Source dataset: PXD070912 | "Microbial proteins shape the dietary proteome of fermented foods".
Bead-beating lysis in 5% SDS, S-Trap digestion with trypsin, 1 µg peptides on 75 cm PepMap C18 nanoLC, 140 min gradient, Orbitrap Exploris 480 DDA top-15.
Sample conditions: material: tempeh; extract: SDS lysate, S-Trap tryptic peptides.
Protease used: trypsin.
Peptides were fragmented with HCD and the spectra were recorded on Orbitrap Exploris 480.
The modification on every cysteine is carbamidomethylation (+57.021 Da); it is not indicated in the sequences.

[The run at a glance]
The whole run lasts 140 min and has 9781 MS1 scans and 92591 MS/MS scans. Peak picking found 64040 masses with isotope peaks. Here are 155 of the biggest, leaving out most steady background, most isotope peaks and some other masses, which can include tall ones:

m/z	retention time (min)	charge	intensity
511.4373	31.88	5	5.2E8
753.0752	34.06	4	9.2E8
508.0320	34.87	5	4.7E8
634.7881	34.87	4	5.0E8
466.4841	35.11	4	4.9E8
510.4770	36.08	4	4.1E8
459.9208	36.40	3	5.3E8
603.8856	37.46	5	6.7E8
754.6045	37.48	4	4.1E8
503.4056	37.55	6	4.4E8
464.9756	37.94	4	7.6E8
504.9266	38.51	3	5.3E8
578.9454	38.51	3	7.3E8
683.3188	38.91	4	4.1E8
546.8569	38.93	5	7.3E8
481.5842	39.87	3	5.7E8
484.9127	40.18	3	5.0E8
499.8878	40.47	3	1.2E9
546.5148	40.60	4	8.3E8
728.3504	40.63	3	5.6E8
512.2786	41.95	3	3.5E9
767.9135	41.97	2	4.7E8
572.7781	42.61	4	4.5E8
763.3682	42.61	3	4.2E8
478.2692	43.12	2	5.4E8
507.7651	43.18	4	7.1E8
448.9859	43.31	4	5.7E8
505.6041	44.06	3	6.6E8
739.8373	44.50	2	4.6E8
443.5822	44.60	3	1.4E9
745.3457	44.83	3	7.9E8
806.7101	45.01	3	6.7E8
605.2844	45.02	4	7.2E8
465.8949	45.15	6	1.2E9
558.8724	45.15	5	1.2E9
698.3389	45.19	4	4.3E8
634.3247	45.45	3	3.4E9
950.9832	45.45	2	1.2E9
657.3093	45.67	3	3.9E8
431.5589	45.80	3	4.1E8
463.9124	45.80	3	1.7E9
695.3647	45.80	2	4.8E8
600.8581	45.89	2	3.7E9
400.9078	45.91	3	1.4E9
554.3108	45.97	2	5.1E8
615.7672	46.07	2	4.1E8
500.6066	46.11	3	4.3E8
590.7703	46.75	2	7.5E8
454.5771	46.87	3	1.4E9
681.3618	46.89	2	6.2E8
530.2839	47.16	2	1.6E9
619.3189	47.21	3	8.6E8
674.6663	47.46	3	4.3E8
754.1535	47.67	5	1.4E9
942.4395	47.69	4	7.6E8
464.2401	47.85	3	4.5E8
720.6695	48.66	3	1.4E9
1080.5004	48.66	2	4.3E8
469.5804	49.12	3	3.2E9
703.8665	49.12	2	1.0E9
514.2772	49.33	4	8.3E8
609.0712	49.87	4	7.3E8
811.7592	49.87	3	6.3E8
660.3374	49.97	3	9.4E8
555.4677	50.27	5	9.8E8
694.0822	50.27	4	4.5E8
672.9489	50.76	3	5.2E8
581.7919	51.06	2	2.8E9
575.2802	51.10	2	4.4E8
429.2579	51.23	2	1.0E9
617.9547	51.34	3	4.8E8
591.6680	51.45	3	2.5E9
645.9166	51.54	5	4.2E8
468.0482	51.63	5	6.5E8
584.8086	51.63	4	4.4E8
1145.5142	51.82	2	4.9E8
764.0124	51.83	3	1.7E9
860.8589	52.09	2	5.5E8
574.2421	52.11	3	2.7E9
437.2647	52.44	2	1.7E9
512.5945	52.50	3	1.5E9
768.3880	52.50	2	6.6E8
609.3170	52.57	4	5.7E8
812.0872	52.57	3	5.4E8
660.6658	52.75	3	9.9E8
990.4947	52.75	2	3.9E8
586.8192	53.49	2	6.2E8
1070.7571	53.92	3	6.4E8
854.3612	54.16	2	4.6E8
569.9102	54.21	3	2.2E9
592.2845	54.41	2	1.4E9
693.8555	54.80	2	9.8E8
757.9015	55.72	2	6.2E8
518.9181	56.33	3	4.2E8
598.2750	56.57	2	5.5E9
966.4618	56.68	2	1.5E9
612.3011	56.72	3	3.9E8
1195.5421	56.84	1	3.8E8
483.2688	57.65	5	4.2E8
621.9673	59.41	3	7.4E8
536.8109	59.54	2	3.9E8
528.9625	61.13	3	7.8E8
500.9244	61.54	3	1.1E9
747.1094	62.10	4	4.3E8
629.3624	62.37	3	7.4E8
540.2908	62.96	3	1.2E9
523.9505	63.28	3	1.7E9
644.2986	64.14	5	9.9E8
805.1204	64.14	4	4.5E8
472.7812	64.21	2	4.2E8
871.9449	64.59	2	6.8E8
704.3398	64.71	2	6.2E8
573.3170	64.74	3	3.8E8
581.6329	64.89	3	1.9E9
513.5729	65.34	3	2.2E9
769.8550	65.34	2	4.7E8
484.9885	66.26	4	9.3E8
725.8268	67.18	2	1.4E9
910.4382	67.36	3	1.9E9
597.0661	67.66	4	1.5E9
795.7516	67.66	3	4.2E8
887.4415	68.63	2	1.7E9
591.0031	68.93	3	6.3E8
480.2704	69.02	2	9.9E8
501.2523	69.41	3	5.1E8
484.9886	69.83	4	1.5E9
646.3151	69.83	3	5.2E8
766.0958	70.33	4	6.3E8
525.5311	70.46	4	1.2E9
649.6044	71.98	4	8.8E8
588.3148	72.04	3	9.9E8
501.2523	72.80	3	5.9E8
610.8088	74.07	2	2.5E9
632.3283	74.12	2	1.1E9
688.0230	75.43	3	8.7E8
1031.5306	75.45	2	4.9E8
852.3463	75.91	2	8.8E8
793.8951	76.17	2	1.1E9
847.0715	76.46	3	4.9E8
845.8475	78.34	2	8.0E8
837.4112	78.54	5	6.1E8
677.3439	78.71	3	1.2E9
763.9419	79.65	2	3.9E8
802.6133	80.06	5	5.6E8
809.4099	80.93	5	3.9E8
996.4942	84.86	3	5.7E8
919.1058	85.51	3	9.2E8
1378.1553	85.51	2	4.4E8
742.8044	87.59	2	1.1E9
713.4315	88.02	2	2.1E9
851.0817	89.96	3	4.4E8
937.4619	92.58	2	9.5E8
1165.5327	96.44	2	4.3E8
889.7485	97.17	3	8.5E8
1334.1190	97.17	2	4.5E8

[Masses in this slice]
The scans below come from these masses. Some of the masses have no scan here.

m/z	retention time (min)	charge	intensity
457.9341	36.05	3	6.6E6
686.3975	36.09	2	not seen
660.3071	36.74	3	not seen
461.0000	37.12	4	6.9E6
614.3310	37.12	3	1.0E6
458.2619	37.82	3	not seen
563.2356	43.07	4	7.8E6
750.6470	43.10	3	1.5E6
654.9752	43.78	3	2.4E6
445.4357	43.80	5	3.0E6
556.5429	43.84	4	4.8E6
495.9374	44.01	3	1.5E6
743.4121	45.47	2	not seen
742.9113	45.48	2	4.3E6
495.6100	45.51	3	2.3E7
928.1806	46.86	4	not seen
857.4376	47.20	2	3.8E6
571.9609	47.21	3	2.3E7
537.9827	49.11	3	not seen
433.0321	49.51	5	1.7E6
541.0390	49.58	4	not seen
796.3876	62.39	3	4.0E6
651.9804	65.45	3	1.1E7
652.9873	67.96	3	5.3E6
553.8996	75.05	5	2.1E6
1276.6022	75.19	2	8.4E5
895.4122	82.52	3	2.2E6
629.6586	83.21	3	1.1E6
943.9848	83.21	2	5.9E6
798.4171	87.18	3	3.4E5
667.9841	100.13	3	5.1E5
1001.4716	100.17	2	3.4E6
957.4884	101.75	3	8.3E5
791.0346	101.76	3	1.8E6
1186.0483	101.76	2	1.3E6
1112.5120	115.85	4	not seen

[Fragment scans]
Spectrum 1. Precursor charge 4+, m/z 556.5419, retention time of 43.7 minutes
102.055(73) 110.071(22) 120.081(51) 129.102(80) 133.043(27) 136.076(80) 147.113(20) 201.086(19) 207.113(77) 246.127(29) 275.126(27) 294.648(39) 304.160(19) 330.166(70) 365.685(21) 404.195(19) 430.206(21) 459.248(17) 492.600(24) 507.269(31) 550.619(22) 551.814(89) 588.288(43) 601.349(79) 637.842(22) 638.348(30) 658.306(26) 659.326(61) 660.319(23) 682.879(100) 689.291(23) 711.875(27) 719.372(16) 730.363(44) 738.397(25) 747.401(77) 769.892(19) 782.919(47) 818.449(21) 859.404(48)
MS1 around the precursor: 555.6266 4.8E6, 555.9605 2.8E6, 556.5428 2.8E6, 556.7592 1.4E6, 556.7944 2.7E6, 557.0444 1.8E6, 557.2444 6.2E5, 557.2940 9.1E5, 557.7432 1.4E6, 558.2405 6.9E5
Fragment ions: 147.113 = y(1) +K | 551.814 = y(10)++ | 601.349 = y(11)++ +V | 682.879 = y(12)++ +Y | 747.401 = y(13)++ +E | 782.919 = y(14)++ +A | 275.126 = b(2) +HH | 459.248 = b(4) +LA | 588.288 = b(5) +E | 294.648 = b(5)++ | 659.326 = b(6) +A | 330.166 = b(6)++ | 730.363 = b(7) +A | 365.685 = b(7)++ | 859.404 = b(8) +E | 430.206 = b(8)++ | 129.102 = y(1)-H2O | 738.397 = y(13)-H2O++ | 201.086 = int AE | 102.055 = Imm-E | 110.071 = Imm-H | 136.076 = Imm-Y
Candidate sequences:
1. HHLAEAAEYVGQKTKEVGQK (confidence 90%)

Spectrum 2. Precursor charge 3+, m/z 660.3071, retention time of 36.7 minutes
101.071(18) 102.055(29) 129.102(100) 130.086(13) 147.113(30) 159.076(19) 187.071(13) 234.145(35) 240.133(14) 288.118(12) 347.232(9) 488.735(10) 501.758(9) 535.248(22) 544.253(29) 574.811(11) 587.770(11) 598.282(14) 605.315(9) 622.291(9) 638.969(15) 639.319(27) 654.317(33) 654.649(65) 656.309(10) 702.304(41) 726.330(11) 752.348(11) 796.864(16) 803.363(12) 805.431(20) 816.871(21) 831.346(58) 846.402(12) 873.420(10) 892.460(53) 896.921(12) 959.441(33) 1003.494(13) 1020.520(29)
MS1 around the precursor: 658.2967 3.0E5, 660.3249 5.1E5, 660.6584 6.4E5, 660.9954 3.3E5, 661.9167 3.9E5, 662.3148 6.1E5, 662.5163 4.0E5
Fragment ions: 147.113 = y(1) +K | 726.330 = y(6) | 796.864 = y(13)++ | 846.402 = y(14)++ +V | 896.921 = y(15)++ +T | 598.282 = y(15)+++ | 187.071 = b(2) +DA | 288.118 = b(3) +T | 816.871 = b(14)++ | 129.102 = y(1)-H2O | 130.086 = y(1)-NH3 | 159.076 = a(2) | 638.969 = precursor-CH4SO+++ | 102.055 = Imm-E
Candidate sequences:
1. DATVNKM[Oxidation]GEYKDYTAEK (confidence 90%)
Probably mixed in: REETGEEKQSSLEEISK (3+, m/z 660.33): 234.145 = y(2) | 605.315 = y(5) | 702.304 = b(6) | 805.431 = y(7) | 831.346 = b(7) | 892.460 = y(8) | 959.441 = b(8) | 1020.520 = y(9)

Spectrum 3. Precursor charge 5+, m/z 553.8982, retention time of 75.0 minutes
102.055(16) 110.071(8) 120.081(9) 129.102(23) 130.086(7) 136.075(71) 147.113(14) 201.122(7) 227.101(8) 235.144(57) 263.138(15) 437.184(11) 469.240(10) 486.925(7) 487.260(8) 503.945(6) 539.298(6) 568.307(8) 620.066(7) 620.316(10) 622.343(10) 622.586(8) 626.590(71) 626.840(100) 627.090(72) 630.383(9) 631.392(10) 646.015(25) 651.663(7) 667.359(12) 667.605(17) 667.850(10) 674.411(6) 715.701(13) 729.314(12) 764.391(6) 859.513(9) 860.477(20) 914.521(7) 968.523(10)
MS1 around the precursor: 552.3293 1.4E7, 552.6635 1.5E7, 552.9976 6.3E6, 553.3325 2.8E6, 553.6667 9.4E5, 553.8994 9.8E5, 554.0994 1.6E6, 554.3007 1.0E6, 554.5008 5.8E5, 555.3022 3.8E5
Fragment ions: 147.113 = y(1) +K | 674.411 = y(6) | 860.477 = y(8) +GE | 503.945 = y(14)+++ | 968.523 = y(18)++ | 646.015 = y(18)+++ | 263.138 = b(2) +VY | 129.102 = y(1)-H2O | 130.086 = y(1)-NH3 | 620.316 = b(11)-NH3++ | 235.144 = a(2) | 469.240 = int PENK | 568.307 = int PENKV | 102.055 = Imm-E | 110.071 = Imm-H | 136.075 = Imm-Y
Candidate sequences:
1. VYPENKVPSLEHN[Deamidated]GKVLGESLDLVK (confidence 70%)

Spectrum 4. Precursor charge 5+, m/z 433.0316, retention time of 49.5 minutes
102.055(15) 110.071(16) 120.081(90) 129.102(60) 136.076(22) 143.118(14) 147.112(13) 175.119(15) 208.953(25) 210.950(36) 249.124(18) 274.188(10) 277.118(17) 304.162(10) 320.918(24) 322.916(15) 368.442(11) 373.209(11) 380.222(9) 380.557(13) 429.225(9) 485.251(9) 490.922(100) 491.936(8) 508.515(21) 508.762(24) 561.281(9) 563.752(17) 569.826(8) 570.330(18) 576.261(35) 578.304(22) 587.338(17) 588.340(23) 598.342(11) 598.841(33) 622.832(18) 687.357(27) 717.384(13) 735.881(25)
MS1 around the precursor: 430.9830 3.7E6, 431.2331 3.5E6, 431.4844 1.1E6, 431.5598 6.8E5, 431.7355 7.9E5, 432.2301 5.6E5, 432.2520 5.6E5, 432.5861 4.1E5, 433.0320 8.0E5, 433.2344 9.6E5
Fragment ions: 175.119 = y(1) +R | 274.188 = y(2) +V | 380.222 = y(6)++ | 622.832 = y(10)++ | 687.357 = y(11)++ +E | 735.881 = y(12)++ +P | 490.922 = y(12)+++ | 578.304 = b(5) | 561.281 = b(5)-NH3 | 102.055 = Imm-E | 110.071 = Imm-H
Candidate sequences:
1. LQHAQLPEEARELDKEVR (confidence 90%)

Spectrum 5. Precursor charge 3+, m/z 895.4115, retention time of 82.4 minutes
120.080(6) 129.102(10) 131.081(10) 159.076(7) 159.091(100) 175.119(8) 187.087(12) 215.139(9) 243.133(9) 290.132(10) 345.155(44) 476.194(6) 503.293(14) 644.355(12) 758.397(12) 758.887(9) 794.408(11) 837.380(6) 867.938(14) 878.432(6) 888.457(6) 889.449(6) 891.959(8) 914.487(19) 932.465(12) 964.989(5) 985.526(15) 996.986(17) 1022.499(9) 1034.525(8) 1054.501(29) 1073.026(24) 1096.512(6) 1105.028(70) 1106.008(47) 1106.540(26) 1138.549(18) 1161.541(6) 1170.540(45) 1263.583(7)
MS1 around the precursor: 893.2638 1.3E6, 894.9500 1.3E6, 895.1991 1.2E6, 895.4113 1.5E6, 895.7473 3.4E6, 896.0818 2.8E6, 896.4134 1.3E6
Fragment ions: 175.119 = y(1) +R | 644.355 = y(5) | 758.397 = y(6) +N | 914.487 = y(8) +GV | 985.526 = y(9) +A | 758.887 = y(13)++ | 794.408 = y(14)++ +A | 867.938 = y(15)++ +F | 932.465 = y(16)++ +E | 996.986 = y(17)++ +E | 1054.501 = y(18)++ +D | 1105.028 = y(19)++ +T | 1170.540 = y(20)++ +M | 1263.583 = y(21)++ +W | 159.076 = b(2) +SA | 345.155 = b(3) +W | 476.194 = b(4) +M | 964.989 = y(17)-CH4SO++ | 1022.499 = y(18)-CH4SO++ | 1073.026 = y(19)-CH4SO++ | 1096.512 = y(19)-NH3++ | 1138.549 = y(20)-CH4SO++ | 1161.541 = y(20)-H2O++ | 131.081 = a(2) | 120.080 = Imm-F | 159.091 = Imm-W
Candidate sequences:
1. SAWMTDEEFAREM[Oxidation]VAGVNPCVIR (confidence 99%)

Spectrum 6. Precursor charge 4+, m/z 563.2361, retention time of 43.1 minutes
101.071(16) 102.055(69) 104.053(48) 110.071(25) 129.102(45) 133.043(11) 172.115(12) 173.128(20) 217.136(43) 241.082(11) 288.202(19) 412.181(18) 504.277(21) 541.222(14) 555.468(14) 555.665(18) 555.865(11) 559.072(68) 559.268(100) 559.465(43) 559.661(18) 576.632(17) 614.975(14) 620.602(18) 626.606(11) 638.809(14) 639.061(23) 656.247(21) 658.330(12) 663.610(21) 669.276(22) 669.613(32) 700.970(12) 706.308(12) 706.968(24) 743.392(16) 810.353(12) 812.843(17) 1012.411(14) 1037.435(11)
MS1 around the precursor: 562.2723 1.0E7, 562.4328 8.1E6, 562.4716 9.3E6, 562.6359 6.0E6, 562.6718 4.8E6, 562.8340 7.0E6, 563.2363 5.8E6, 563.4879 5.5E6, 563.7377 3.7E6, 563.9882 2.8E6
Fragment ions: 810.353 = y(6) | 1012.411 = y(8) +SD | 812.843 = y(13)++ | 669.276 = y(16)+++ +DEH | 706.968 = y(17)+++ +I | 129.102 = y(1)-H2O | 217.136 = a(2) | 101.071 = Imm-Q | 102.055 = Imm-E | 104.053 = Imm-M | 110.071 = Imm-H | 133.043 = Imm-C(cam) | 669.613 = y(16)+++ isotope
Candidate sequences:
1. MIDEHPNLCQSDDECMKK (confidence 90%)

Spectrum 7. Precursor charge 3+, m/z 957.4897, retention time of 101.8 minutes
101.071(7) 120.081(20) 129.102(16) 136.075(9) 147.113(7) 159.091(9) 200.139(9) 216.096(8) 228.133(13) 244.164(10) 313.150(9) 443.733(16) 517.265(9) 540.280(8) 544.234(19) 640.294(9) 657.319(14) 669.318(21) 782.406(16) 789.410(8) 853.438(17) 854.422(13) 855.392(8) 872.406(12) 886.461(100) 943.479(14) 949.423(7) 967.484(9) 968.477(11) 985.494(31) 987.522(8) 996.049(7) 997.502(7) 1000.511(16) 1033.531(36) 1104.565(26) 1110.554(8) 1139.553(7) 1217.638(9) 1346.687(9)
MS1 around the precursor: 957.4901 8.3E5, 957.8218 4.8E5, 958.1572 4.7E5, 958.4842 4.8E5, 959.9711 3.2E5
Fragment ions: 147.113 = y(1) +K | 789.410 = y(8) | 886.461 = y(9) +P | 443.733 = y(9)++ | 1033.531 = y(10) +F | 517.265 = y(10)++ | 1104.565 = y(11) +A | 1217.638 = y(12) +L | 1346.687 = y(13) +E | 943.479 = y(18)++ | 216.096 = b(2) +SQ | 544.234 = b(5) +DNV | 657.319 = b(6) +I | 872.406 = b(8) +SQ | 985.494 = b(9) +I | 129.102 = y(1)-H2O | 640.294 = b(6)-NH3 | 855.392 = b(8)-NH3 | 967.484 = b(9)-H2O | 968.477 = b(9)-NH3 | 200.139 = int QV-CO | 228.133 = int QV | 313.150 = int PSQ | 540.280 = int PSQVQ | 669.318 = int PSQVQE | 101.071 = Imm-Q | 120.081 = Imm-F
Candidate sequences:
1. SQDNVISQIPSQVQELAFPGSAQAVEK (confidence 90%)

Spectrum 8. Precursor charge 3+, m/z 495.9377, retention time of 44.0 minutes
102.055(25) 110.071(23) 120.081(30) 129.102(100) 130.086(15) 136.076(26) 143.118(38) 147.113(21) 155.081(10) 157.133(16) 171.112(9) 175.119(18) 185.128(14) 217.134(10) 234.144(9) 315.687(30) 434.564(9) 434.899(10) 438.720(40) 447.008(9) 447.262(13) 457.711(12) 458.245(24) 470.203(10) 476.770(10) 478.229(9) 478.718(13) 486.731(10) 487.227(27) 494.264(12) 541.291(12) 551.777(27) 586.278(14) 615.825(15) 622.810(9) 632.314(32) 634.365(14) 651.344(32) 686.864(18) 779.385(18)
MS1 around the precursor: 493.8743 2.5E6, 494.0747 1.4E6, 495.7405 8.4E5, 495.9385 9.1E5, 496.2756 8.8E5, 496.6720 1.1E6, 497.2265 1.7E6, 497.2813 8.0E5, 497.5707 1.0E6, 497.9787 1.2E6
Fragment ions: 175.119 = y(1) +R | 315.687 = y(5)++ | 494.264 = y(8)++ +LED | 551.777 = y(9)++ +D | 615.825 = y(10)++ +K | 651.344 = y(11)++ +A | 434.564 = y(11)+++ | 686.864 = y(12)++ +A | 458.245 = y(12)+++ | 185.128 = b(2) +LA | 157.133 = a(2) | 102.055 = Imm-E | 434.899 = y(11)+++ isotope
Candidate sequences:
1. LAAKDLEDAN[Deamidated]RLR (confidence 95%)

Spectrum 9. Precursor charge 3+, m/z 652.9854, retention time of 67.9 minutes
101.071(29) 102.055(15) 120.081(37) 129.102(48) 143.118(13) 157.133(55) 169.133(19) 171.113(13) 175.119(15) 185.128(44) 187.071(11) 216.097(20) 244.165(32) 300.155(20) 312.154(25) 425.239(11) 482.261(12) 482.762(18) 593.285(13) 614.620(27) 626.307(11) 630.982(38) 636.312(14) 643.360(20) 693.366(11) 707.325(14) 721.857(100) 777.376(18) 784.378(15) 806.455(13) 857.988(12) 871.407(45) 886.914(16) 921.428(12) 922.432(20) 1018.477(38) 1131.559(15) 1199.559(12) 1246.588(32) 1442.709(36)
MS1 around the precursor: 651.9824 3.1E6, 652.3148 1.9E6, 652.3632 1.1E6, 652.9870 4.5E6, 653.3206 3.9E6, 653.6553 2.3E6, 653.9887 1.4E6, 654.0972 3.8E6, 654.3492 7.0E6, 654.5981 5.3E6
Fragment ions: 244.165 = y(2) +PK | 626.307 = y(5) +HNM | 784.378 = y(7) +SA | 871.407 = y(8) +S | 1018.477 = y(9) +F | 1131.559 = y(10) +L | 1246.588 = y(11) +D | 1442.709 = y(13) +PV | 721.857 = y(13)++ | 886.914 = y(16)++ +DSQ | 922.432 = y(17)++ +A | 185.128 = b(2) +IA | 300.155 = b(3) +D | 129.102 = y(1)-H2O | 777.376 = y(14)-NH3++ | 157.133 = a(2) | 187.071 = int AD | 216.097 = int SQ | 312.154 = int PVD | 425.239 = int PVDL | 101.071 = Imm-Q | 120.081 = Imm-F
Candidate sequences:
1. IADSQPVDLFSSAHNMPK (confidence 99%)

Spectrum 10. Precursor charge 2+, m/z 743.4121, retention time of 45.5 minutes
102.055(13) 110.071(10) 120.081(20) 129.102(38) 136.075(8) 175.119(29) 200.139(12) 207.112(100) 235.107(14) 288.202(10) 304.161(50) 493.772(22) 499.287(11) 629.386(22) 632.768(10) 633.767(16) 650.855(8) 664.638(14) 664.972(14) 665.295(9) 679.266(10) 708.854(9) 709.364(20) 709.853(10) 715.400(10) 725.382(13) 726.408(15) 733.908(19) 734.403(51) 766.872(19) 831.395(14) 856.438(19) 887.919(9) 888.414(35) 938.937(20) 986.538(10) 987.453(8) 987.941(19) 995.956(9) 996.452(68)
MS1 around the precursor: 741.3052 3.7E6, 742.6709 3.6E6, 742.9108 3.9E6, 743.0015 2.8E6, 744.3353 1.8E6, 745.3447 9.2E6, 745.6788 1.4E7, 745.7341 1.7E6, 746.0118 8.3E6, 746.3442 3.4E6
Fragment ions: 175.119 = y(1) +R | 288.202 = y(2) +L | 629.386 = y(5) +ANR | 986.538 = y(8) +LED | 493.772 = y(8)++ | 650.855 = y(11)++ +AKD | 499.287 = b(5) | 856.438 = b(8) +LED | 726.408 = y(6)-H2O | 733.908 = precursor-H2O++ | 734.403 = precursor-NH3++ | 102.055 = Imm-E
Candidate sequences:
1. LAAKDLEDANRLR at M+1 (confidence 80%)

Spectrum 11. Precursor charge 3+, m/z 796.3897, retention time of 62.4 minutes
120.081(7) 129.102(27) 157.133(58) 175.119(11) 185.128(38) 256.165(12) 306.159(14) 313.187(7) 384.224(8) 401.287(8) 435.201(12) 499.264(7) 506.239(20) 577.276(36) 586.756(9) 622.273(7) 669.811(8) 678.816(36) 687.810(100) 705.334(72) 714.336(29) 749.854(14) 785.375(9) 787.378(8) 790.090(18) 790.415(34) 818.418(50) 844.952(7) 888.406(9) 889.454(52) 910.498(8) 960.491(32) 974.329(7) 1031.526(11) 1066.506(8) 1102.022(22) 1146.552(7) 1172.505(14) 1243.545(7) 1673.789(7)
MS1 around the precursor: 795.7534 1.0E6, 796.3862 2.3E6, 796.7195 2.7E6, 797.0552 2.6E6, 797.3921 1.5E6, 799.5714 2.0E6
Fragment ions: 175.119 = y(1) +R | 306.159 = y(2) +M | 435.201 = y(3) +E | 506.239 = y(4) +A | 577.276 = y(5) +A | 705.334 = y(6) +Q | 818.418 = y(7) +I | 889.454 = y(8) +A | 960.491 = y(9) +A | 1031.526 = y(10) +A | 1146.552 = y(11) +D | 1673.789 = y(16) | 1066.506 = y(21)++ | 1102.022 = y(22)++ +A | 185.128 = b(2) +AI | 256.165 = b(3) +A | 313.187 = b(4) +G | 384.224 = b(5) +A | 910.498 = b(10) | 678.816 = b(14)++ | 714.336 = b(15)++ +A | 749.854 = b(16)++ +A | 785.375 = b(17)++ +A | 669.811 = b(14)-H2O++ | 157.133 = a(2)
Candidate sequences:
1. AIAGASDKPVDESDAAAIQAAEMR (confidence 99%)

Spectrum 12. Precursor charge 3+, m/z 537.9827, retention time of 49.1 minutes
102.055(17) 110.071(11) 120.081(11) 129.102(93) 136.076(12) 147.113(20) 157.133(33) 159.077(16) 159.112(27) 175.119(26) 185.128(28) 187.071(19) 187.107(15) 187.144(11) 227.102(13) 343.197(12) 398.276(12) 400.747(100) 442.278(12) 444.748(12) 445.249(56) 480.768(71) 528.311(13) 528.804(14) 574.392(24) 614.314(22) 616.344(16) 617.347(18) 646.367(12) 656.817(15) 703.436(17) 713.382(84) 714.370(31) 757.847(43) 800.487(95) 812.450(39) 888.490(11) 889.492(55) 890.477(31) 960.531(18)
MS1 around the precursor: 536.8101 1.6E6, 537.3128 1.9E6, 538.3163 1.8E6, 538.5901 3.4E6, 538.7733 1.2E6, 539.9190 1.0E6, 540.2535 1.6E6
Fragment ions: 147.113 = y(1) +K | 574.392 = y(5) | 703.436 = y(6) +E | 800.487 = y(7) +P | 400.747 = y(7)++ | 187.071 = b(2) +GE | 614.314 = b(6) | 713.382 = b(7) +V | 812.450 = b(8) +V | 129.102 = y(1)-H2O | 159.077 = a(2) | 398.276 = int VKAV | 102.055 = Imm-E
Candidate sequences:
1. GEEVKAVVPESVLKK (confidence 99%)

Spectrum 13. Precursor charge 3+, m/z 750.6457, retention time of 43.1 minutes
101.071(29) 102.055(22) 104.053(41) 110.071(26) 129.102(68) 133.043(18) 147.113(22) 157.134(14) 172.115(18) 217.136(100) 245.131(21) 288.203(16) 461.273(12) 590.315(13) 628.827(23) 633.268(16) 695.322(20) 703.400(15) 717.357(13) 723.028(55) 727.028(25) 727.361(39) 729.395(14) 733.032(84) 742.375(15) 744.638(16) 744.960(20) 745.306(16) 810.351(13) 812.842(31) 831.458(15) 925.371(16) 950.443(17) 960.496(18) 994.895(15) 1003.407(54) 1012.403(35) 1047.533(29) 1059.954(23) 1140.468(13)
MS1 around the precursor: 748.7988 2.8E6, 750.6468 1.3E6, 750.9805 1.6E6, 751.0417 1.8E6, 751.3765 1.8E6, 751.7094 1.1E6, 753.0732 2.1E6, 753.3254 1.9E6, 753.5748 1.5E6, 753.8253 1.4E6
Same neutral mass as scan 6, at another charge and at about the same time. Recurring here: that scan's y(6), y(8) and y(13)++.
Fragment ions: 147.113 = y(1) +K | 695.322 = y(5) | 810.351 = y(6) +D | 925.371 = y(7) +D | 1012.403 = y(8) +S | 1140.468 = y(9) +Q | 812.842 = y(13)++ | 1003.407 = y(16)++ +DEH | 1059.954 = y(17)++ +I | 245.131 = b(2) +MI | 950.443 = b(8) | 129.102 = y(1)-H2O | 994.895 = y(16)-NH3++ | 217.136 = a(2) | 744.638 = precursor-H2O+++ | 101.071 = Imm-Q | 102.055 = Imm-E | 104.053 = Imm-M | 110.071 = Imm-H | 133.043 = Imm-C(cam)
Candidate sequences:
1. MIDEHPNLCQSDDECMKK (confidence 99%)

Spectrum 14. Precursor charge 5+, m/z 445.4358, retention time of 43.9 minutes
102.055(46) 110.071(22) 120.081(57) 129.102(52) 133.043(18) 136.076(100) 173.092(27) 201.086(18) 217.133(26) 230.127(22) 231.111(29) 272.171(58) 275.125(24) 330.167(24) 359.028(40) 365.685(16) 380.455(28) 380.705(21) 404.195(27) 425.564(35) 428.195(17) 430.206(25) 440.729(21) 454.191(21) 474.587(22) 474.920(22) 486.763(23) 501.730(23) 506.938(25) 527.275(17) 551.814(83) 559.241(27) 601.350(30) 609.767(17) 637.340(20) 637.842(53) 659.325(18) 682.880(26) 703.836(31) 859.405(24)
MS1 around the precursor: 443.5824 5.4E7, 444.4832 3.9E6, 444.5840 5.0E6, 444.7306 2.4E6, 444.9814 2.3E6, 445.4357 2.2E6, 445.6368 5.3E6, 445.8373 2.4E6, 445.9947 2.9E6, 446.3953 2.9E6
Same neutral mass as scan 1, in a different charge state and at about the same time. The peaks in common include that scan's b(6), b(6)++, b(7)++, b(8), b(8)++, y(10)++, y(11)++ and y(12)++.
Fragment ions: 551.814 = y(10)++ | 601.350 = y(11)++ +V | 682.880 = y(12)++ +Y | 275.125 = b(2) +HH | 230.127 = b(4)++ +LA | 659.325 = b(6) +EA | 330.167 = b(6)++ | 365.685 = b(7)++ +A | 859.405 = b(8) +E | 430.206 = b(8)++ | 129.102 = y(1)-H2O | 102.055 = Imm-E | 110.071 = Imm-H | 136.076 = Imm-Y
Candidate sequences:
1. HHLAEAAEYVGQKTKEVGQK (confidence 90%)

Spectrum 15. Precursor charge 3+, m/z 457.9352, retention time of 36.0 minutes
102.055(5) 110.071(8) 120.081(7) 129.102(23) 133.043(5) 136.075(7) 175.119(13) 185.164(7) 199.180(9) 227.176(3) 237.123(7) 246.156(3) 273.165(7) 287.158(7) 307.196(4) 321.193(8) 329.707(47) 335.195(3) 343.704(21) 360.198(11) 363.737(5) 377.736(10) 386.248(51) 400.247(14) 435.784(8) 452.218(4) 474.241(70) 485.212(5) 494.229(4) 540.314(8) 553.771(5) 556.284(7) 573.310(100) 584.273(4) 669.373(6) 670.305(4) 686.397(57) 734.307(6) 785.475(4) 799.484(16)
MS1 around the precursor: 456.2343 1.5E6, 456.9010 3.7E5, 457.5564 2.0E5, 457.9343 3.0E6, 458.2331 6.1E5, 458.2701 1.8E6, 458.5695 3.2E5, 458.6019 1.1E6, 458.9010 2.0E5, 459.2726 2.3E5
Fragment ions: 175.119 = y(1) +R | 246.156 = y(2) +A | 360.198 = y(3) +N | 474.241 = b(4) | 573.310 = b(5) +V | 287.158 = b(5)++ | 686.397 = b(6) +L | 343.704 = b(6)++ | 799.484 = b(7) +I | 400.247 = b(7)++ | 556.284 = b(5)-NH3 | 669.373 = b(6)-NH3 | 335.195 = b(6)-NH3++ | 133.043 = a(1) | 199.180 = int LI-CO | 227.176 = int LI
Candidate sequences:
1. CKKGVLIVNNAR (confidence 99%)

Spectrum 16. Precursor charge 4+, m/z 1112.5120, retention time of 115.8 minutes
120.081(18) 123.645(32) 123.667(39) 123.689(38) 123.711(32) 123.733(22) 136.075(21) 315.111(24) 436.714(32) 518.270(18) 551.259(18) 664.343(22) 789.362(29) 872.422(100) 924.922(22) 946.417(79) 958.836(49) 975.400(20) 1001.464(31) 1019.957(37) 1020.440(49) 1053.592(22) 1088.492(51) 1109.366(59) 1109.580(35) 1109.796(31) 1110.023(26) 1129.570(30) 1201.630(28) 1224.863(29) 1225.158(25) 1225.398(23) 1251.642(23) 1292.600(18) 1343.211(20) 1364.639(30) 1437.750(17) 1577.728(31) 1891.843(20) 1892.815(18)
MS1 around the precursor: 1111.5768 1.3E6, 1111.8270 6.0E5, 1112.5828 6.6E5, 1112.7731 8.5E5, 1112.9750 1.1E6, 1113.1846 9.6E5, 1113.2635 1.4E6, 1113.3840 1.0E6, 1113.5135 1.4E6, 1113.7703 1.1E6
Fragment ions: 518.270 = y(4) | 872.422 = y(7) +PQE | 436.714 = y(7)++ | 1001.464 = y(8) +E | 1292.600 = y(10) +YQ | 1577.728 = y(13) +PST | 789.362 = y(13)++ | 1891.843 = y(16) +PGC | 946.417 = y(16)++ | 1019.957 = y(17)++ +F | 315.111 = int PGC | 120.081 = Imm-F | 136.075 = Imm-Y
Candidate sequences:
1. PSYTNGPQEIYIQQGNGIFGMIFPGCPSTYQEPQESQQR (confidence 60%)

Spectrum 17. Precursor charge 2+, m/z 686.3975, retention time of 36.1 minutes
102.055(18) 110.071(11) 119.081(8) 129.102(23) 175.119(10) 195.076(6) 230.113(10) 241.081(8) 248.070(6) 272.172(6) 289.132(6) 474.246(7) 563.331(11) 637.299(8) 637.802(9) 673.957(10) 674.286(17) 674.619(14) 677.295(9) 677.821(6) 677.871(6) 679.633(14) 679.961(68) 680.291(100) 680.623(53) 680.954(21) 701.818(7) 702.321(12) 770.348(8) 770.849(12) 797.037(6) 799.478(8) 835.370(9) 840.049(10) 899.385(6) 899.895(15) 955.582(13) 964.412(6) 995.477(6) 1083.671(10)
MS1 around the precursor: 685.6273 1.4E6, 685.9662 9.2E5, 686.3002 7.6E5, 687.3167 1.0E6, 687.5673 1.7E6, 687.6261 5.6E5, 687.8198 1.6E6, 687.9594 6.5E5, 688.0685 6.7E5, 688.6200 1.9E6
Same neutral mass as scan 15, at another charge and at about the same time. Recurring here: scan 15's b(4), b(7) and y(1).
Fragment ions: 175.119 = y(1) +R | 955.582 = y(9) | 1083.671 = y(10) +K | 289.132 = b(2) +CK | 474.246 = b(4) +KG | 799.478 = b(7) +VLI | 677.871 = precursor-NH3++
Candidate sequences:
1. CKKGVLIVNNAR (confidence 90%)

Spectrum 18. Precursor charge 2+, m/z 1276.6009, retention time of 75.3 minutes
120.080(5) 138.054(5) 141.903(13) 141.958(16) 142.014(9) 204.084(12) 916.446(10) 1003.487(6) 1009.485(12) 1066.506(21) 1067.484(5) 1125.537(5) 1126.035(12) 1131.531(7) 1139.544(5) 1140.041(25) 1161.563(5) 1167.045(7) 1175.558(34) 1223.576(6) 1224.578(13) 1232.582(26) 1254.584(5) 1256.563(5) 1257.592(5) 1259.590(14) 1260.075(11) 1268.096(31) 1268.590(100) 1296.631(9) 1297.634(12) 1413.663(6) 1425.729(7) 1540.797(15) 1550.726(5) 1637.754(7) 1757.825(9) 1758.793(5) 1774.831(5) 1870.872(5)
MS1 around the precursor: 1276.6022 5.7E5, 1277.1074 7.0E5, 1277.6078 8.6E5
Fragment ions: 1256.563 = y(11) | 916.446 = b(9) | 1003.487 = b(10) +S | 1296.631 = b(13) +HGV | 1139.544 = b(21)++ | 1223.576 = b(23)-NH3++ | 1268.096 = precursor-NH3++ | 120.080 = Imm-F | 1297.634 = b(13) isotope
Candidate sequences:
1. VGFSTSSLHSHGVKCGDLFNFANA (confidence 60%)

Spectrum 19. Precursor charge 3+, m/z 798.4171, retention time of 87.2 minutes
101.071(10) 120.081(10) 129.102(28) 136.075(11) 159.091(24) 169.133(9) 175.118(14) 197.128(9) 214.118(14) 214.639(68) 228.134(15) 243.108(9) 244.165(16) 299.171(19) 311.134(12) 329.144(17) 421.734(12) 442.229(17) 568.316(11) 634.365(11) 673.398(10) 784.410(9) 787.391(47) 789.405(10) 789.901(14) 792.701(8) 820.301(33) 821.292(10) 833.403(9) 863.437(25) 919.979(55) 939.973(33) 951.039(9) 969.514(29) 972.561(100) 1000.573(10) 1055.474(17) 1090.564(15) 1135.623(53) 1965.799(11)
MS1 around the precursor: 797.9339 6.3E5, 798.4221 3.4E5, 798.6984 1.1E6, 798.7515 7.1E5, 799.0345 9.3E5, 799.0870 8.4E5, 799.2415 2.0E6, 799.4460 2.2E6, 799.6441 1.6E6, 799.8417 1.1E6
Fragment ions: 244.165 = y(2) +PK | 1000.573 = y(9) | 789.901 = y(14)++ | 863.437 = y(15)++ +F | 919.979 = y(16)++ +L | 969.514 = y(17)++ +V | 1090.564 = y(19)++ +NQ | 214.118 = b(2) +VN | 129.102 = y(1)-H2O | 311.134 = b(3)-NH3 | 101.071 = Imm-Q | 120.081 = Imm-F | 136.075 = Imm-Y
Candidate sequences:
1. VNNQVLFDQATYDKLLSEAPK (confidence 90%)

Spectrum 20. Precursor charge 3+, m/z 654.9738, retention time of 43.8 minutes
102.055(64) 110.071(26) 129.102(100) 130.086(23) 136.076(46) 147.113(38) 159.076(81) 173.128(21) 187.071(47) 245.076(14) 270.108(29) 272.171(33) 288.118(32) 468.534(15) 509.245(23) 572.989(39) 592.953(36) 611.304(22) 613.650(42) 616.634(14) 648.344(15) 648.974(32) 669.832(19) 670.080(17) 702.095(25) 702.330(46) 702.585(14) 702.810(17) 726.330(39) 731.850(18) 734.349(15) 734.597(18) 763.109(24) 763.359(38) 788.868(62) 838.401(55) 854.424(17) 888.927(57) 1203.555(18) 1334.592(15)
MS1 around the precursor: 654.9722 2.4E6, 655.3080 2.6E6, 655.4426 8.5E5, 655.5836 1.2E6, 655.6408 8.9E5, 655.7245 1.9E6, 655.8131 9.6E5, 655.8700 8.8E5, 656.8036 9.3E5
Against scan 2, the neutral mass is about 16.00 Da lighter. The peaks in common include scan 2's b(2), b(3), y(1) and y(6). Moved by the same mass, divided by the ion's charge: scan 2's y(13)++ to 788.868, y(14)++ to 838.401, y(15)++ to 888.927, y(15)+++ to 592.953.
Fragment ions: 147.113 = y(1) +K | 611.304 = y(5) | 726.330 = y(6) +D | 854.424 = y(7) +K | 509.245 = y(8)++ +Y | 1203.555 = y(10) +GE | 1334.592 = y(11) +M | 731.850 = y(12)++ +K | 788.868 = y(13)++ +N | 838.401 = y(14)++ +V | 888.927 = y(15)++ +T | 592.953 = y(15)+++ | 616.634 = y(16)+++ +A | 187.071 = b(2) +DA | 288.118 = b(3) +T | 129.102 = y(1)-H2O | 130.086 = y(1)-NH3 | 270.108 = b(3)-H2O | 159.076 = a(2) | 648.974 = precursor-H2O+++ | 102.055 = Imm-E | 136.076 = Imm-Y
Candidate sequences:
1. DATVNKMGEYKDYTAEK (confidence 99%)

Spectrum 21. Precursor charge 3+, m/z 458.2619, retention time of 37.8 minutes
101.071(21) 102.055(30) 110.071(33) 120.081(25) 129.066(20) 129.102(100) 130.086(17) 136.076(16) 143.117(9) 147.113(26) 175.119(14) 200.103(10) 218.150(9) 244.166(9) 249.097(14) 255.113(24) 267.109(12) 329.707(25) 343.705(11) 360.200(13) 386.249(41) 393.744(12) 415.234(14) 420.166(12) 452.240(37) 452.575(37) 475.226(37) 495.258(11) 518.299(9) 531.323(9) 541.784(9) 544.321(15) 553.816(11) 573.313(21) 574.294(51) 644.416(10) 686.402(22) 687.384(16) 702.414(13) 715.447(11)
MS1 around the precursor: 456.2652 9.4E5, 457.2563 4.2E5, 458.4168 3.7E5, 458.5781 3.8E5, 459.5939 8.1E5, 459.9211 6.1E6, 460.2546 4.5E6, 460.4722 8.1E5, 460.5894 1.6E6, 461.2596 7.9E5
Compared with scan 15, the neutral mass is about 0.98 Da heavier. The peaks in common include scan 15's b(5), b(6), b(6)++, y(1) and y(3).
Fragment ions: 175.119 = y(1) +R | 360.200 = y(3) +NA | 475.226 = y(4) +N[Deamidated] | 574.294 = y(5) +V | 687.384 = y(6) +I | 573.313 = b(5) | 686.402 = b(6) +L | 343.705 = b(6)++
Candidate sequences:
1. CKKGVLIVN[Deamidated]NAR (confidence 98%)

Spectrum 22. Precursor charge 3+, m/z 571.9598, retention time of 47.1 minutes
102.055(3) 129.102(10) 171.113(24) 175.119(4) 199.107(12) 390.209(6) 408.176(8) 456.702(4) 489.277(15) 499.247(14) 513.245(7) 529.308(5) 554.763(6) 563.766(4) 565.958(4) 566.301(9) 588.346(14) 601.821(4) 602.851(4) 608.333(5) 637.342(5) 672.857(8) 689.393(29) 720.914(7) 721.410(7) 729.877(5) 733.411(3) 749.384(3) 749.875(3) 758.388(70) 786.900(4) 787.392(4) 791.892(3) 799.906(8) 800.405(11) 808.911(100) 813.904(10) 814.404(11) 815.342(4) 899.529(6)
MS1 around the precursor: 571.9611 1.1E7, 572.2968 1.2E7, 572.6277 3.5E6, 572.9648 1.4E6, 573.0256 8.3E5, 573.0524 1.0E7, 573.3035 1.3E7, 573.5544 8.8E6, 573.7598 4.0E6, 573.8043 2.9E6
Fragment ions: 175.119 = y(1) +R | 390.209 = y(3) +QS | 489.277 = y(4) +V | 588.346 = y(5) +V | 689.393 = y(6) +T | 899.529 = y(8) +PL | 608.333 = y(10)++ +RC | 672.857 = y(11)++ +E | 729.877 = y(12)++ +N | 758.388 = y(13)++ +G | 808.911 = y(14)++ +T | 199.107 = b(2) +PT | 815.342 = b(7) | 408.176 = b(7)++ | 456.702 = b(8)++ +P | 513.245 = b(9)++ +L | 563.766 = b(10)++ +T | 749.384 = y(13)-H2O++ | 749.875 = y(13)-NH3++ | 799.906 = y(14)-H2O++ | 800.405 = y(14)-NH3++ | 554.763 = b(10)-H2O++ | 171.113 = a(2) | 565.958 = precursor-H2O+++ | 102.055 = Imm-E
Candidate sequences:
1. PTGNERCPLTVVQSR (confidence 99%)

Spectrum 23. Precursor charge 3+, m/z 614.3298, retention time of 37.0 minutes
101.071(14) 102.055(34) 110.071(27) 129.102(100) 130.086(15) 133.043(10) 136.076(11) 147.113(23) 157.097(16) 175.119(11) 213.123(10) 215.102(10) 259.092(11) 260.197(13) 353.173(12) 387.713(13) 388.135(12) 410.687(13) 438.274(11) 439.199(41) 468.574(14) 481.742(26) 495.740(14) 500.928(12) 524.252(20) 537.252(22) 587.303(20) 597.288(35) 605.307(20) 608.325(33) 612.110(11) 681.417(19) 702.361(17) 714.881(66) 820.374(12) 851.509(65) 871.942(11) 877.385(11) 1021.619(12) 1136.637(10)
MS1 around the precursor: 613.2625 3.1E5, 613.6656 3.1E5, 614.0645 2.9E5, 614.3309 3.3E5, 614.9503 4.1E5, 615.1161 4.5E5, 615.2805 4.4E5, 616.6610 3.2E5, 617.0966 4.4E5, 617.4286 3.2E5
Fragment ions: 147.113 = y(1) +K | 438.274 = y(4) +PPP | 851.509 = y(8) | 1021.619 = y(10) +GI | 1136.637 = y(11) +D | 537.252 = b(4) | 353.173 = b(6)++ +PA | 820.374 = b(7) +D | 410.687 = b(7)++ | 877.385 = b(8) +G | 439.199 = b(8)++ | 495.740 = b(9)++ +I | 524.252 = b(10)++ +G | 702.361 = b(13)++ +ISR | 129.102 = y(1)-H2O | 130.086 = y(1)-NH3 | 101.071 = a(1) | 608.325 = precursor-H2O+++ | 110.071 = Imm-H
Candidate sequences:
1. QDRHPADGIGISRPPPK (confidence 99%)

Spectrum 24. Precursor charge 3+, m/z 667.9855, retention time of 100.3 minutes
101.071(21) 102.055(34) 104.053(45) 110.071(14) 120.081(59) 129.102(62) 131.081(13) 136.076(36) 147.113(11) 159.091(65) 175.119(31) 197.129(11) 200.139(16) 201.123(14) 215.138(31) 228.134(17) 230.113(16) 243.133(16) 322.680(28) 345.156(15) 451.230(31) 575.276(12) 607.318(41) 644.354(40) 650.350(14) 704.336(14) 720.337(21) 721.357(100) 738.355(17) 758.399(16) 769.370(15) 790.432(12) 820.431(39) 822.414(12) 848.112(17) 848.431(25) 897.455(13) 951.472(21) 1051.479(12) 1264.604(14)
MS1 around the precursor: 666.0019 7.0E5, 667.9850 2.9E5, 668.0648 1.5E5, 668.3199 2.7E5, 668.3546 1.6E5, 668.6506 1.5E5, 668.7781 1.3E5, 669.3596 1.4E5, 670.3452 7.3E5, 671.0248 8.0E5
Fragment ions: 175.119 = y(1) +R | 451.230 = y(3) +FE | 607.318 = y(5) +GV | 721.357 = y(6) +N | 820.431 = y(7) +V | 951.472 = y(8) +M | 1264.604 = y(11) +PSE | 243.133 = b(2) +EL | 575.276 = b(5) +AFN | 738.355 = b(6) +Y | 1051.479 = b(9) +PSE | 704.336 = y(6)-NH3 | 720.337 = b(6)-H2O | 102.055 = a(1) | 215.138 = a(2) | 345.156 = int MVN | 104.053 = Imm-M | 120.081 = Imm-F | 136.076 = Imm-Y
Candidate sequences:
1. ELAFNYPSEMVNGVFER (confidence 99%)

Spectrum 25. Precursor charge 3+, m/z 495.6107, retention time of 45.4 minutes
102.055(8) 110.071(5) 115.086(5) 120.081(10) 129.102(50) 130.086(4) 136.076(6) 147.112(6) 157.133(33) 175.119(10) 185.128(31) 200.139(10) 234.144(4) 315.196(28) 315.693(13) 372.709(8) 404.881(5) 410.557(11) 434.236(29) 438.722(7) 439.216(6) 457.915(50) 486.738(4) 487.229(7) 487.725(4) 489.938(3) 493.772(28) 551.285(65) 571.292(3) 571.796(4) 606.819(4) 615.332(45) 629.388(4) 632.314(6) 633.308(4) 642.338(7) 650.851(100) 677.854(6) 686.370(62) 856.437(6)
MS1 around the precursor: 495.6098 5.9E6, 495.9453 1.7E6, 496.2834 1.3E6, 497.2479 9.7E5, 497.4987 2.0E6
Compared with scan 8, this peptide measures about 0.98 Da lighter. Shared peaks include scan 8's b(2) and y(1). Shifted by that mass, divided by the ion's charge: that scan's y(5)++ to 315.196, y(8)++ to 493.772, y(9)++ to 551.285, y(10)++ to 615.332, y(11)++ to 650.851.
Fragment ions: 175.119 = y(1) +R | 629.388 = y(5) | 315.196 = y(5)++ | 372.709 = y(6)++ +D | 493.772 = y(8)++ +LE | 551.285 = y(9)++ +D | 615.332 = y(10)++ +K | 410.557 = y(10)+++ | 650.851 = y(11)++ +A | 434.236 = y(11)+++ | 686.370 = y(12)++ +A | 457.915 = y(12)+++ | 185.128 = b(2) +LA | 856.437 = b(8) | 606.819 = y(10)-NH3++ | 642.338 = y(11)-NH3++ | 677.854 = y(12)-NH3++ | 157.133 = a(2) | 489.938 = precursor-NH3+++ | 200.139 = int AK | 102.055 = Imm-E
Candidate sequences:
1. LAAKDLEDANRLR (confidence 99%)

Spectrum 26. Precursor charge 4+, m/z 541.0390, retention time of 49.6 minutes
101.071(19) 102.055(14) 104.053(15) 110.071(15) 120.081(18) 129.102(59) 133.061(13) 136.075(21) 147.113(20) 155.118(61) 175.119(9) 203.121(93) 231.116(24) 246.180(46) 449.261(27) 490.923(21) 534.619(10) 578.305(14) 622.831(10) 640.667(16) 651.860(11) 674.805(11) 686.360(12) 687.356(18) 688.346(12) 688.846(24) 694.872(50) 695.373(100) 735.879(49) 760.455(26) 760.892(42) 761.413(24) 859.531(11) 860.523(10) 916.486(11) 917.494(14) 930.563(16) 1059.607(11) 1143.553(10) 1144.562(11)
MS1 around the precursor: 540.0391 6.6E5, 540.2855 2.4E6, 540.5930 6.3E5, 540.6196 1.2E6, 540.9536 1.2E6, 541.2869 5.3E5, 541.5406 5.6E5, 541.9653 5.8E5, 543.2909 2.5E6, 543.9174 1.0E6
Same neutral mass as scan 4, in a different charge state and at about the same time. Recurring here: scan 4's b(5), y(1), y(10)++, y(11)++, y(12)++ and y(12)+++.
Fragment ions: 175.119 = y(1) +R | 622.831 = y(10)++ | 687.356 = y(11)++ +E | 735.879 = y(12)++ +P | 490.923 = y(12)+++ | 640.667 = y(16)+++ | 578.305 = b(5) | 917.494 = b(8) +LPE | 101.071 = Imm-Q | 102.055 = Imm-E | 110.071 = Imm-H
Candidate sequences:
1. LQHAQLPEEARELDKEVR (confidence 90%)

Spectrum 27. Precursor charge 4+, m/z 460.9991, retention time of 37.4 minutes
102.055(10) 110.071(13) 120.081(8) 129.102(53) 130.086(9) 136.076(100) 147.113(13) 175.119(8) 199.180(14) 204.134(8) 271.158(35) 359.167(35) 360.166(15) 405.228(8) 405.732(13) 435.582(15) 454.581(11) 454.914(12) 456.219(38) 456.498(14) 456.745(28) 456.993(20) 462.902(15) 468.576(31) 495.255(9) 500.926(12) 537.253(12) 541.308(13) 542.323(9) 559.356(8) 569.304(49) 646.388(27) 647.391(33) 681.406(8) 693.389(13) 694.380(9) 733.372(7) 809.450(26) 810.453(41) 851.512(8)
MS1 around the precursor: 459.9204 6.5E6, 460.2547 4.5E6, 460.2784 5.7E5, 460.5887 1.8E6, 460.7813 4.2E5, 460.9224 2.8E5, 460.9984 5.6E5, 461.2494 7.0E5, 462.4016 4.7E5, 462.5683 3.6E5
The same neutral mass as scan 23, at another charge and at about the same time. Shared peaks include scan 23's b(4), y(1) and y(8).
Fragment ions: 147.113 = y(1) +K | 681.406 = y(6) | 851.512 = y(8) +GI | 435.582 = y(13)+++ | 537.253 = b(4) | 468.576 = b(13)+++ | 500.926 = b(14)+++ +P | 129.102 = y(1)-H2O | 130.086 = y(1)-NH3 | 456.498 = precursor-H2O++++ | 456.745 = precursor-NH3++++ | 110.071 = Imm-H | 456.993 = precursor-NH3++++ isotope
Candidate sequences:
1. QDRHPADGIGISRPPPK (confidence 90%)
Probably mixed in: SRDPIYSNKLGK (3+, m/z 459.92): 204.134 = y(2) | 359.167 = b(3) | 456.219 = b(4) | 559.356 = y(5) | 569.304 = b(5) | 646.388 = y(6) | 809.450 = y(7)

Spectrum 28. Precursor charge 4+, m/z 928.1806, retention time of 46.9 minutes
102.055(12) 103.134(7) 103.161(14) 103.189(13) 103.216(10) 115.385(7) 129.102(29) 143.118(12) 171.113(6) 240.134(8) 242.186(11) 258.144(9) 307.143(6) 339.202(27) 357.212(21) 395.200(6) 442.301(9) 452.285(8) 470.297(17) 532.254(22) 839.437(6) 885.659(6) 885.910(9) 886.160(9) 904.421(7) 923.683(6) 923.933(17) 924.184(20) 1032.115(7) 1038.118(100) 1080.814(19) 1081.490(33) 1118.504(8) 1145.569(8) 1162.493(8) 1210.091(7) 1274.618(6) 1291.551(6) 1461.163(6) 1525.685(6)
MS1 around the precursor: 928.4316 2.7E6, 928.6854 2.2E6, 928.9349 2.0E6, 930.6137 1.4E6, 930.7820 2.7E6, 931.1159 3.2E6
Fragment ions: 307.143 = y(2) +CK | 532.254 = y(4) +PQ | 395.200 = y(6)++ +EK | 904.421 = y(7) +D | 1162.493 = y(9) +EE | 1291.551 = y(10) +E | 1038.118 = y(25)+++ | 1080.814 = y(26)+++ +K | 1118.504 = y(27)+++ +I | 885.659 = y(29)++++ +SV | 171.113 = b(2) +GL | 258.144 = b(3) +S | 357.212 = b(4) +V | 470.297 = b(5) +I | 839.437 = b(15)++ | 1145.569 = b(20)++ | 1210.091 = b(21)++ +E | 1274.618 = b(22)++ +E | 1461.163 = b(25)++ +EED | 1525.685 = b(26)++ +E | 129.102 = y(1)-H2O | 240.134 = b(3)-H2O | 339.202 = b(4)-H2O | 452.285 = b(5)-H2O | 143.118 = a(2) | 442.301 = a(5) | 923.683 = precursor-H2O++++ | 923.933 = precursor-NH3++++ | 242.186 = int IK | 102.055 = Imm-E | 885.910 = y(29)++++ isotope | 886.160 = y(29)++++ 2nd isotope | 924.184 = precursor-NH3++++ isotope
Candidate sequences:
1. GLSVIKPPTDEQQQRPQEEEEEEEDEKPQCK (confidence 90%)

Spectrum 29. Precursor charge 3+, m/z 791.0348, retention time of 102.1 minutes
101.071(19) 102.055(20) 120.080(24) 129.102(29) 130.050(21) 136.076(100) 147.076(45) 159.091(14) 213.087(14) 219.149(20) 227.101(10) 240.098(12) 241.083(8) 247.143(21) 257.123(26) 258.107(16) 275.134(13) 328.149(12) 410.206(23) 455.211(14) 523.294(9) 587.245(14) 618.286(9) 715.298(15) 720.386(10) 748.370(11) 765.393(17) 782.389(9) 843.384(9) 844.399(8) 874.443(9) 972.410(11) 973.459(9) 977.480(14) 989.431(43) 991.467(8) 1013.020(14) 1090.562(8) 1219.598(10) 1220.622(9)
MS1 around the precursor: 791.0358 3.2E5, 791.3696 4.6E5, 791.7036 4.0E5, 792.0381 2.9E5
Fragment ions: 147.076 = y(1) +Q | 275.134 = y(2) +Q | 989.431 = y(8) | 247.143 = b(2) +VF | 410.206 = b(3) +Y | 523.294 = b(4) +L | 765.393 = b(7) +AGN | 977.480 = b(9) +PD | 1090.562 = b(10) +I | 1219.598 = b(11) +E | 130.050 = y(1)-NH3 | 257.123 = y(2)-H2O | 258.107 = y(2)-NH3 | 972.410 = y(8)-NH3 | 748.370 = b(7)-NH3 | 219.149 = a(2) | 213.087 = int PD | 227.101 = int PE | 328.149 = int PET | 455.211 = int PDIE | 587.245 = int PETMQ | 101.071 = Imm-Q | 102.055 = Imm-E | 120.080 = Imm-F | 136.076 = Imm-Y
Candidate sequences:
1. VFYLAGNPDIEYPETMQQQQ (confidence 99%)

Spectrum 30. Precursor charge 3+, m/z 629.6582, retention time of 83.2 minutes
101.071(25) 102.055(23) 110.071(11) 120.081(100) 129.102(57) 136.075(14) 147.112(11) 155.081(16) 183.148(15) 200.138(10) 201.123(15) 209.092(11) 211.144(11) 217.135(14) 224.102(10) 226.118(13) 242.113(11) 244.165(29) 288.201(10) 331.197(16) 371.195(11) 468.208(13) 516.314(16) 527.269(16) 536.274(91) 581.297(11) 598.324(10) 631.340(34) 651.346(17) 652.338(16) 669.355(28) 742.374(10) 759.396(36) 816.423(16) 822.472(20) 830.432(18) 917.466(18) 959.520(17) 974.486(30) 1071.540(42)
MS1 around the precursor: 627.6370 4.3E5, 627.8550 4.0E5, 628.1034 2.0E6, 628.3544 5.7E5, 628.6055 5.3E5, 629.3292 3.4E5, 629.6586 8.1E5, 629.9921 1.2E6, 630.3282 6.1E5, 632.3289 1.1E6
Fragment ions: 288.201 = y(2) +RL | 516.314 = y(4) +VE | 631.340 = y(5) +D | 759.396 = y(6) +Q | 830.432 = y(7) +A | 917.466 = y(8) +S | 974.486 = y(9) +G | 1071.540 = y(10) +P | 536.274 = y(10)++ | 598.324 = b(5) | 669.355 = b(6) +A | 816.423 = b(7) +F | 742.374 = y(6)-NH3 | 371.195 = y(6)-H2O++ | 527.269 = y(10)-H2O++ | 468.208 = b(4)-NH3 | 581.297 = b(5)-NH3 | 651.346 = b(6)-H2O | 101.071 = a(1) | 200.138 = a(2) | 155.081 = int PG | 224.102 = int PGS-H2O | 242.113 = int PGS | 102.055 = Imm-E | 120.081 = Imm-F
Candidate sequences:
1. QVQELAFPGSAQDVERL (confidence 99%)

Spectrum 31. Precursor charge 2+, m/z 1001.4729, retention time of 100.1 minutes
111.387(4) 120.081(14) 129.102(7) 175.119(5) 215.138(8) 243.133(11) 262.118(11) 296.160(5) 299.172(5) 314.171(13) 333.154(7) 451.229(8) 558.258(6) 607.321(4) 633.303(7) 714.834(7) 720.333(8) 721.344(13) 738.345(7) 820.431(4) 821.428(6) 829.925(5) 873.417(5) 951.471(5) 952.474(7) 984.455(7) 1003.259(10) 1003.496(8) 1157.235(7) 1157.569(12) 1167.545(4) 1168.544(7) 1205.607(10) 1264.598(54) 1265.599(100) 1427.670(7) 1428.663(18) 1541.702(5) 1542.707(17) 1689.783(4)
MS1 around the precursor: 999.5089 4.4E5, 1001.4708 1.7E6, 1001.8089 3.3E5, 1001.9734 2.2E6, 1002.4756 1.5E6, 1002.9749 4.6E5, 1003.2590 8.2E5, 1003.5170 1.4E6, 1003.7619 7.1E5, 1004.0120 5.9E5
Same neutral mass as scan 24, at another charge and at about the same time. The peaks in common include that scan's b(2), b(6), y(1), y(3), y(5), y(7), y(8) and y(11).
Fragment ions: 175.119 = y(1) +R | 451.229 = y(3) +FE | 607.321 = y(5) +GV | 820.431 = y(7) +VN | 951.471 = y(8) +M | 1167.545 = y(10) +SE | 1264.598 = y(11) +P | 1427.670 = y(12) +Y | 1541.702 = y(13) +N | 243.133 = b(2) +EL | 314.171 = b(3) +A | 738.345 = b(6) +FNY | 296.160 = b(3)-H2O | 558.258 = b(5)-NH3 | 720.333 = b(6)-H2O | 215.138 = a(2) | 333.154 = int AFN | 120.081 = Imm-F
Candidate sequences:
1. ELAFNYPSEMVNGVFER (confidence 99%)

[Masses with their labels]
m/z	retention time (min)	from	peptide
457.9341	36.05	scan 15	CKKGVLIVNNAR
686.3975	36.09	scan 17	CKKGVLIVNNAR
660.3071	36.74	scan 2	DATVNKM[Oxidation]GEYKDYTAEK
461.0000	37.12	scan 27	QDRHPADGIGISRPPPK
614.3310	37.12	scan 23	QDRHPADGIGISRPPPK
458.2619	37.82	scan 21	CKKGVLIVN[Deamidated]NAR
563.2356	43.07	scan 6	MIDEHPNLCQSDDECMKK
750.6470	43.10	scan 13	MIDEHPNLCQSDDECMKK
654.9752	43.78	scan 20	DATVNKMGEYKDYTAEK
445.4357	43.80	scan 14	HHLAEAAEYVGQKTKEVGQK
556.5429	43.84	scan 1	HHLAEAAEYVGQKTKEVGQK
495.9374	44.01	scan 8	LAAKDLEDAN[Deamidated]RLR
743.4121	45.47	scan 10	LAAKDLEDANRLR at M+1 (uncertain)
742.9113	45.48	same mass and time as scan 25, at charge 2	LAAKDLEDANRLR
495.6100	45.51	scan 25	LAAKDLEDANRLR
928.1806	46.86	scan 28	GLSVIKPPTDEQQQRPQEEEEEEEDEKPQCK
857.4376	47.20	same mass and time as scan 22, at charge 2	PTGNERCPLTVVQSR
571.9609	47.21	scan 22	PTGNERCPLTVVQSR
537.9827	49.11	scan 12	GEEVKAVVPESVLKK
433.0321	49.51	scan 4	LQHAQLPEEARELDKEVR
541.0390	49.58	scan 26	LQHAQLPEEARELDKEVR
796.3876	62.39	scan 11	AIAGASDKPVDESDAAAIQAAEMR
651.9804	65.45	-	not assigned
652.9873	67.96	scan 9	IADSQPVDLFSSAHNMPK
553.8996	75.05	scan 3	VYPENKVPSLEHN[Deamidated]GKVLGESLDLVK (uncertain)
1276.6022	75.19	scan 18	VGFSTSSLHSHGVKCGDLFNFANA (uncertain)
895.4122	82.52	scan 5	SAWMTDEEFAREM[Oxidation]VAGVNPCVIR
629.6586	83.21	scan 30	QVQELAFPGSAQDVERL
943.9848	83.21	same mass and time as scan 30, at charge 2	QVQELAFPGSAQDVERL
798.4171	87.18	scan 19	VNNQVLFDQATYDKLLSEAPK
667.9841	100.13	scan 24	ELAFNYPSEMVNGVFER
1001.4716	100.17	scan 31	ELAFNYPSEMVNGVFER
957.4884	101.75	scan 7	SQDNVISQIPSQVQELAFPGSAQAVEK
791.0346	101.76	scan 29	VFYLAGNPDIEYPETMQQQQ
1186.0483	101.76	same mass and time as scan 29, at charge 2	VFYLAGNPDIEYPETMQQQQ
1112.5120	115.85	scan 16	PSYTNGPQEIYIQQGNGIFGMIFPGCPSTYQEPQESQQR (uncertain)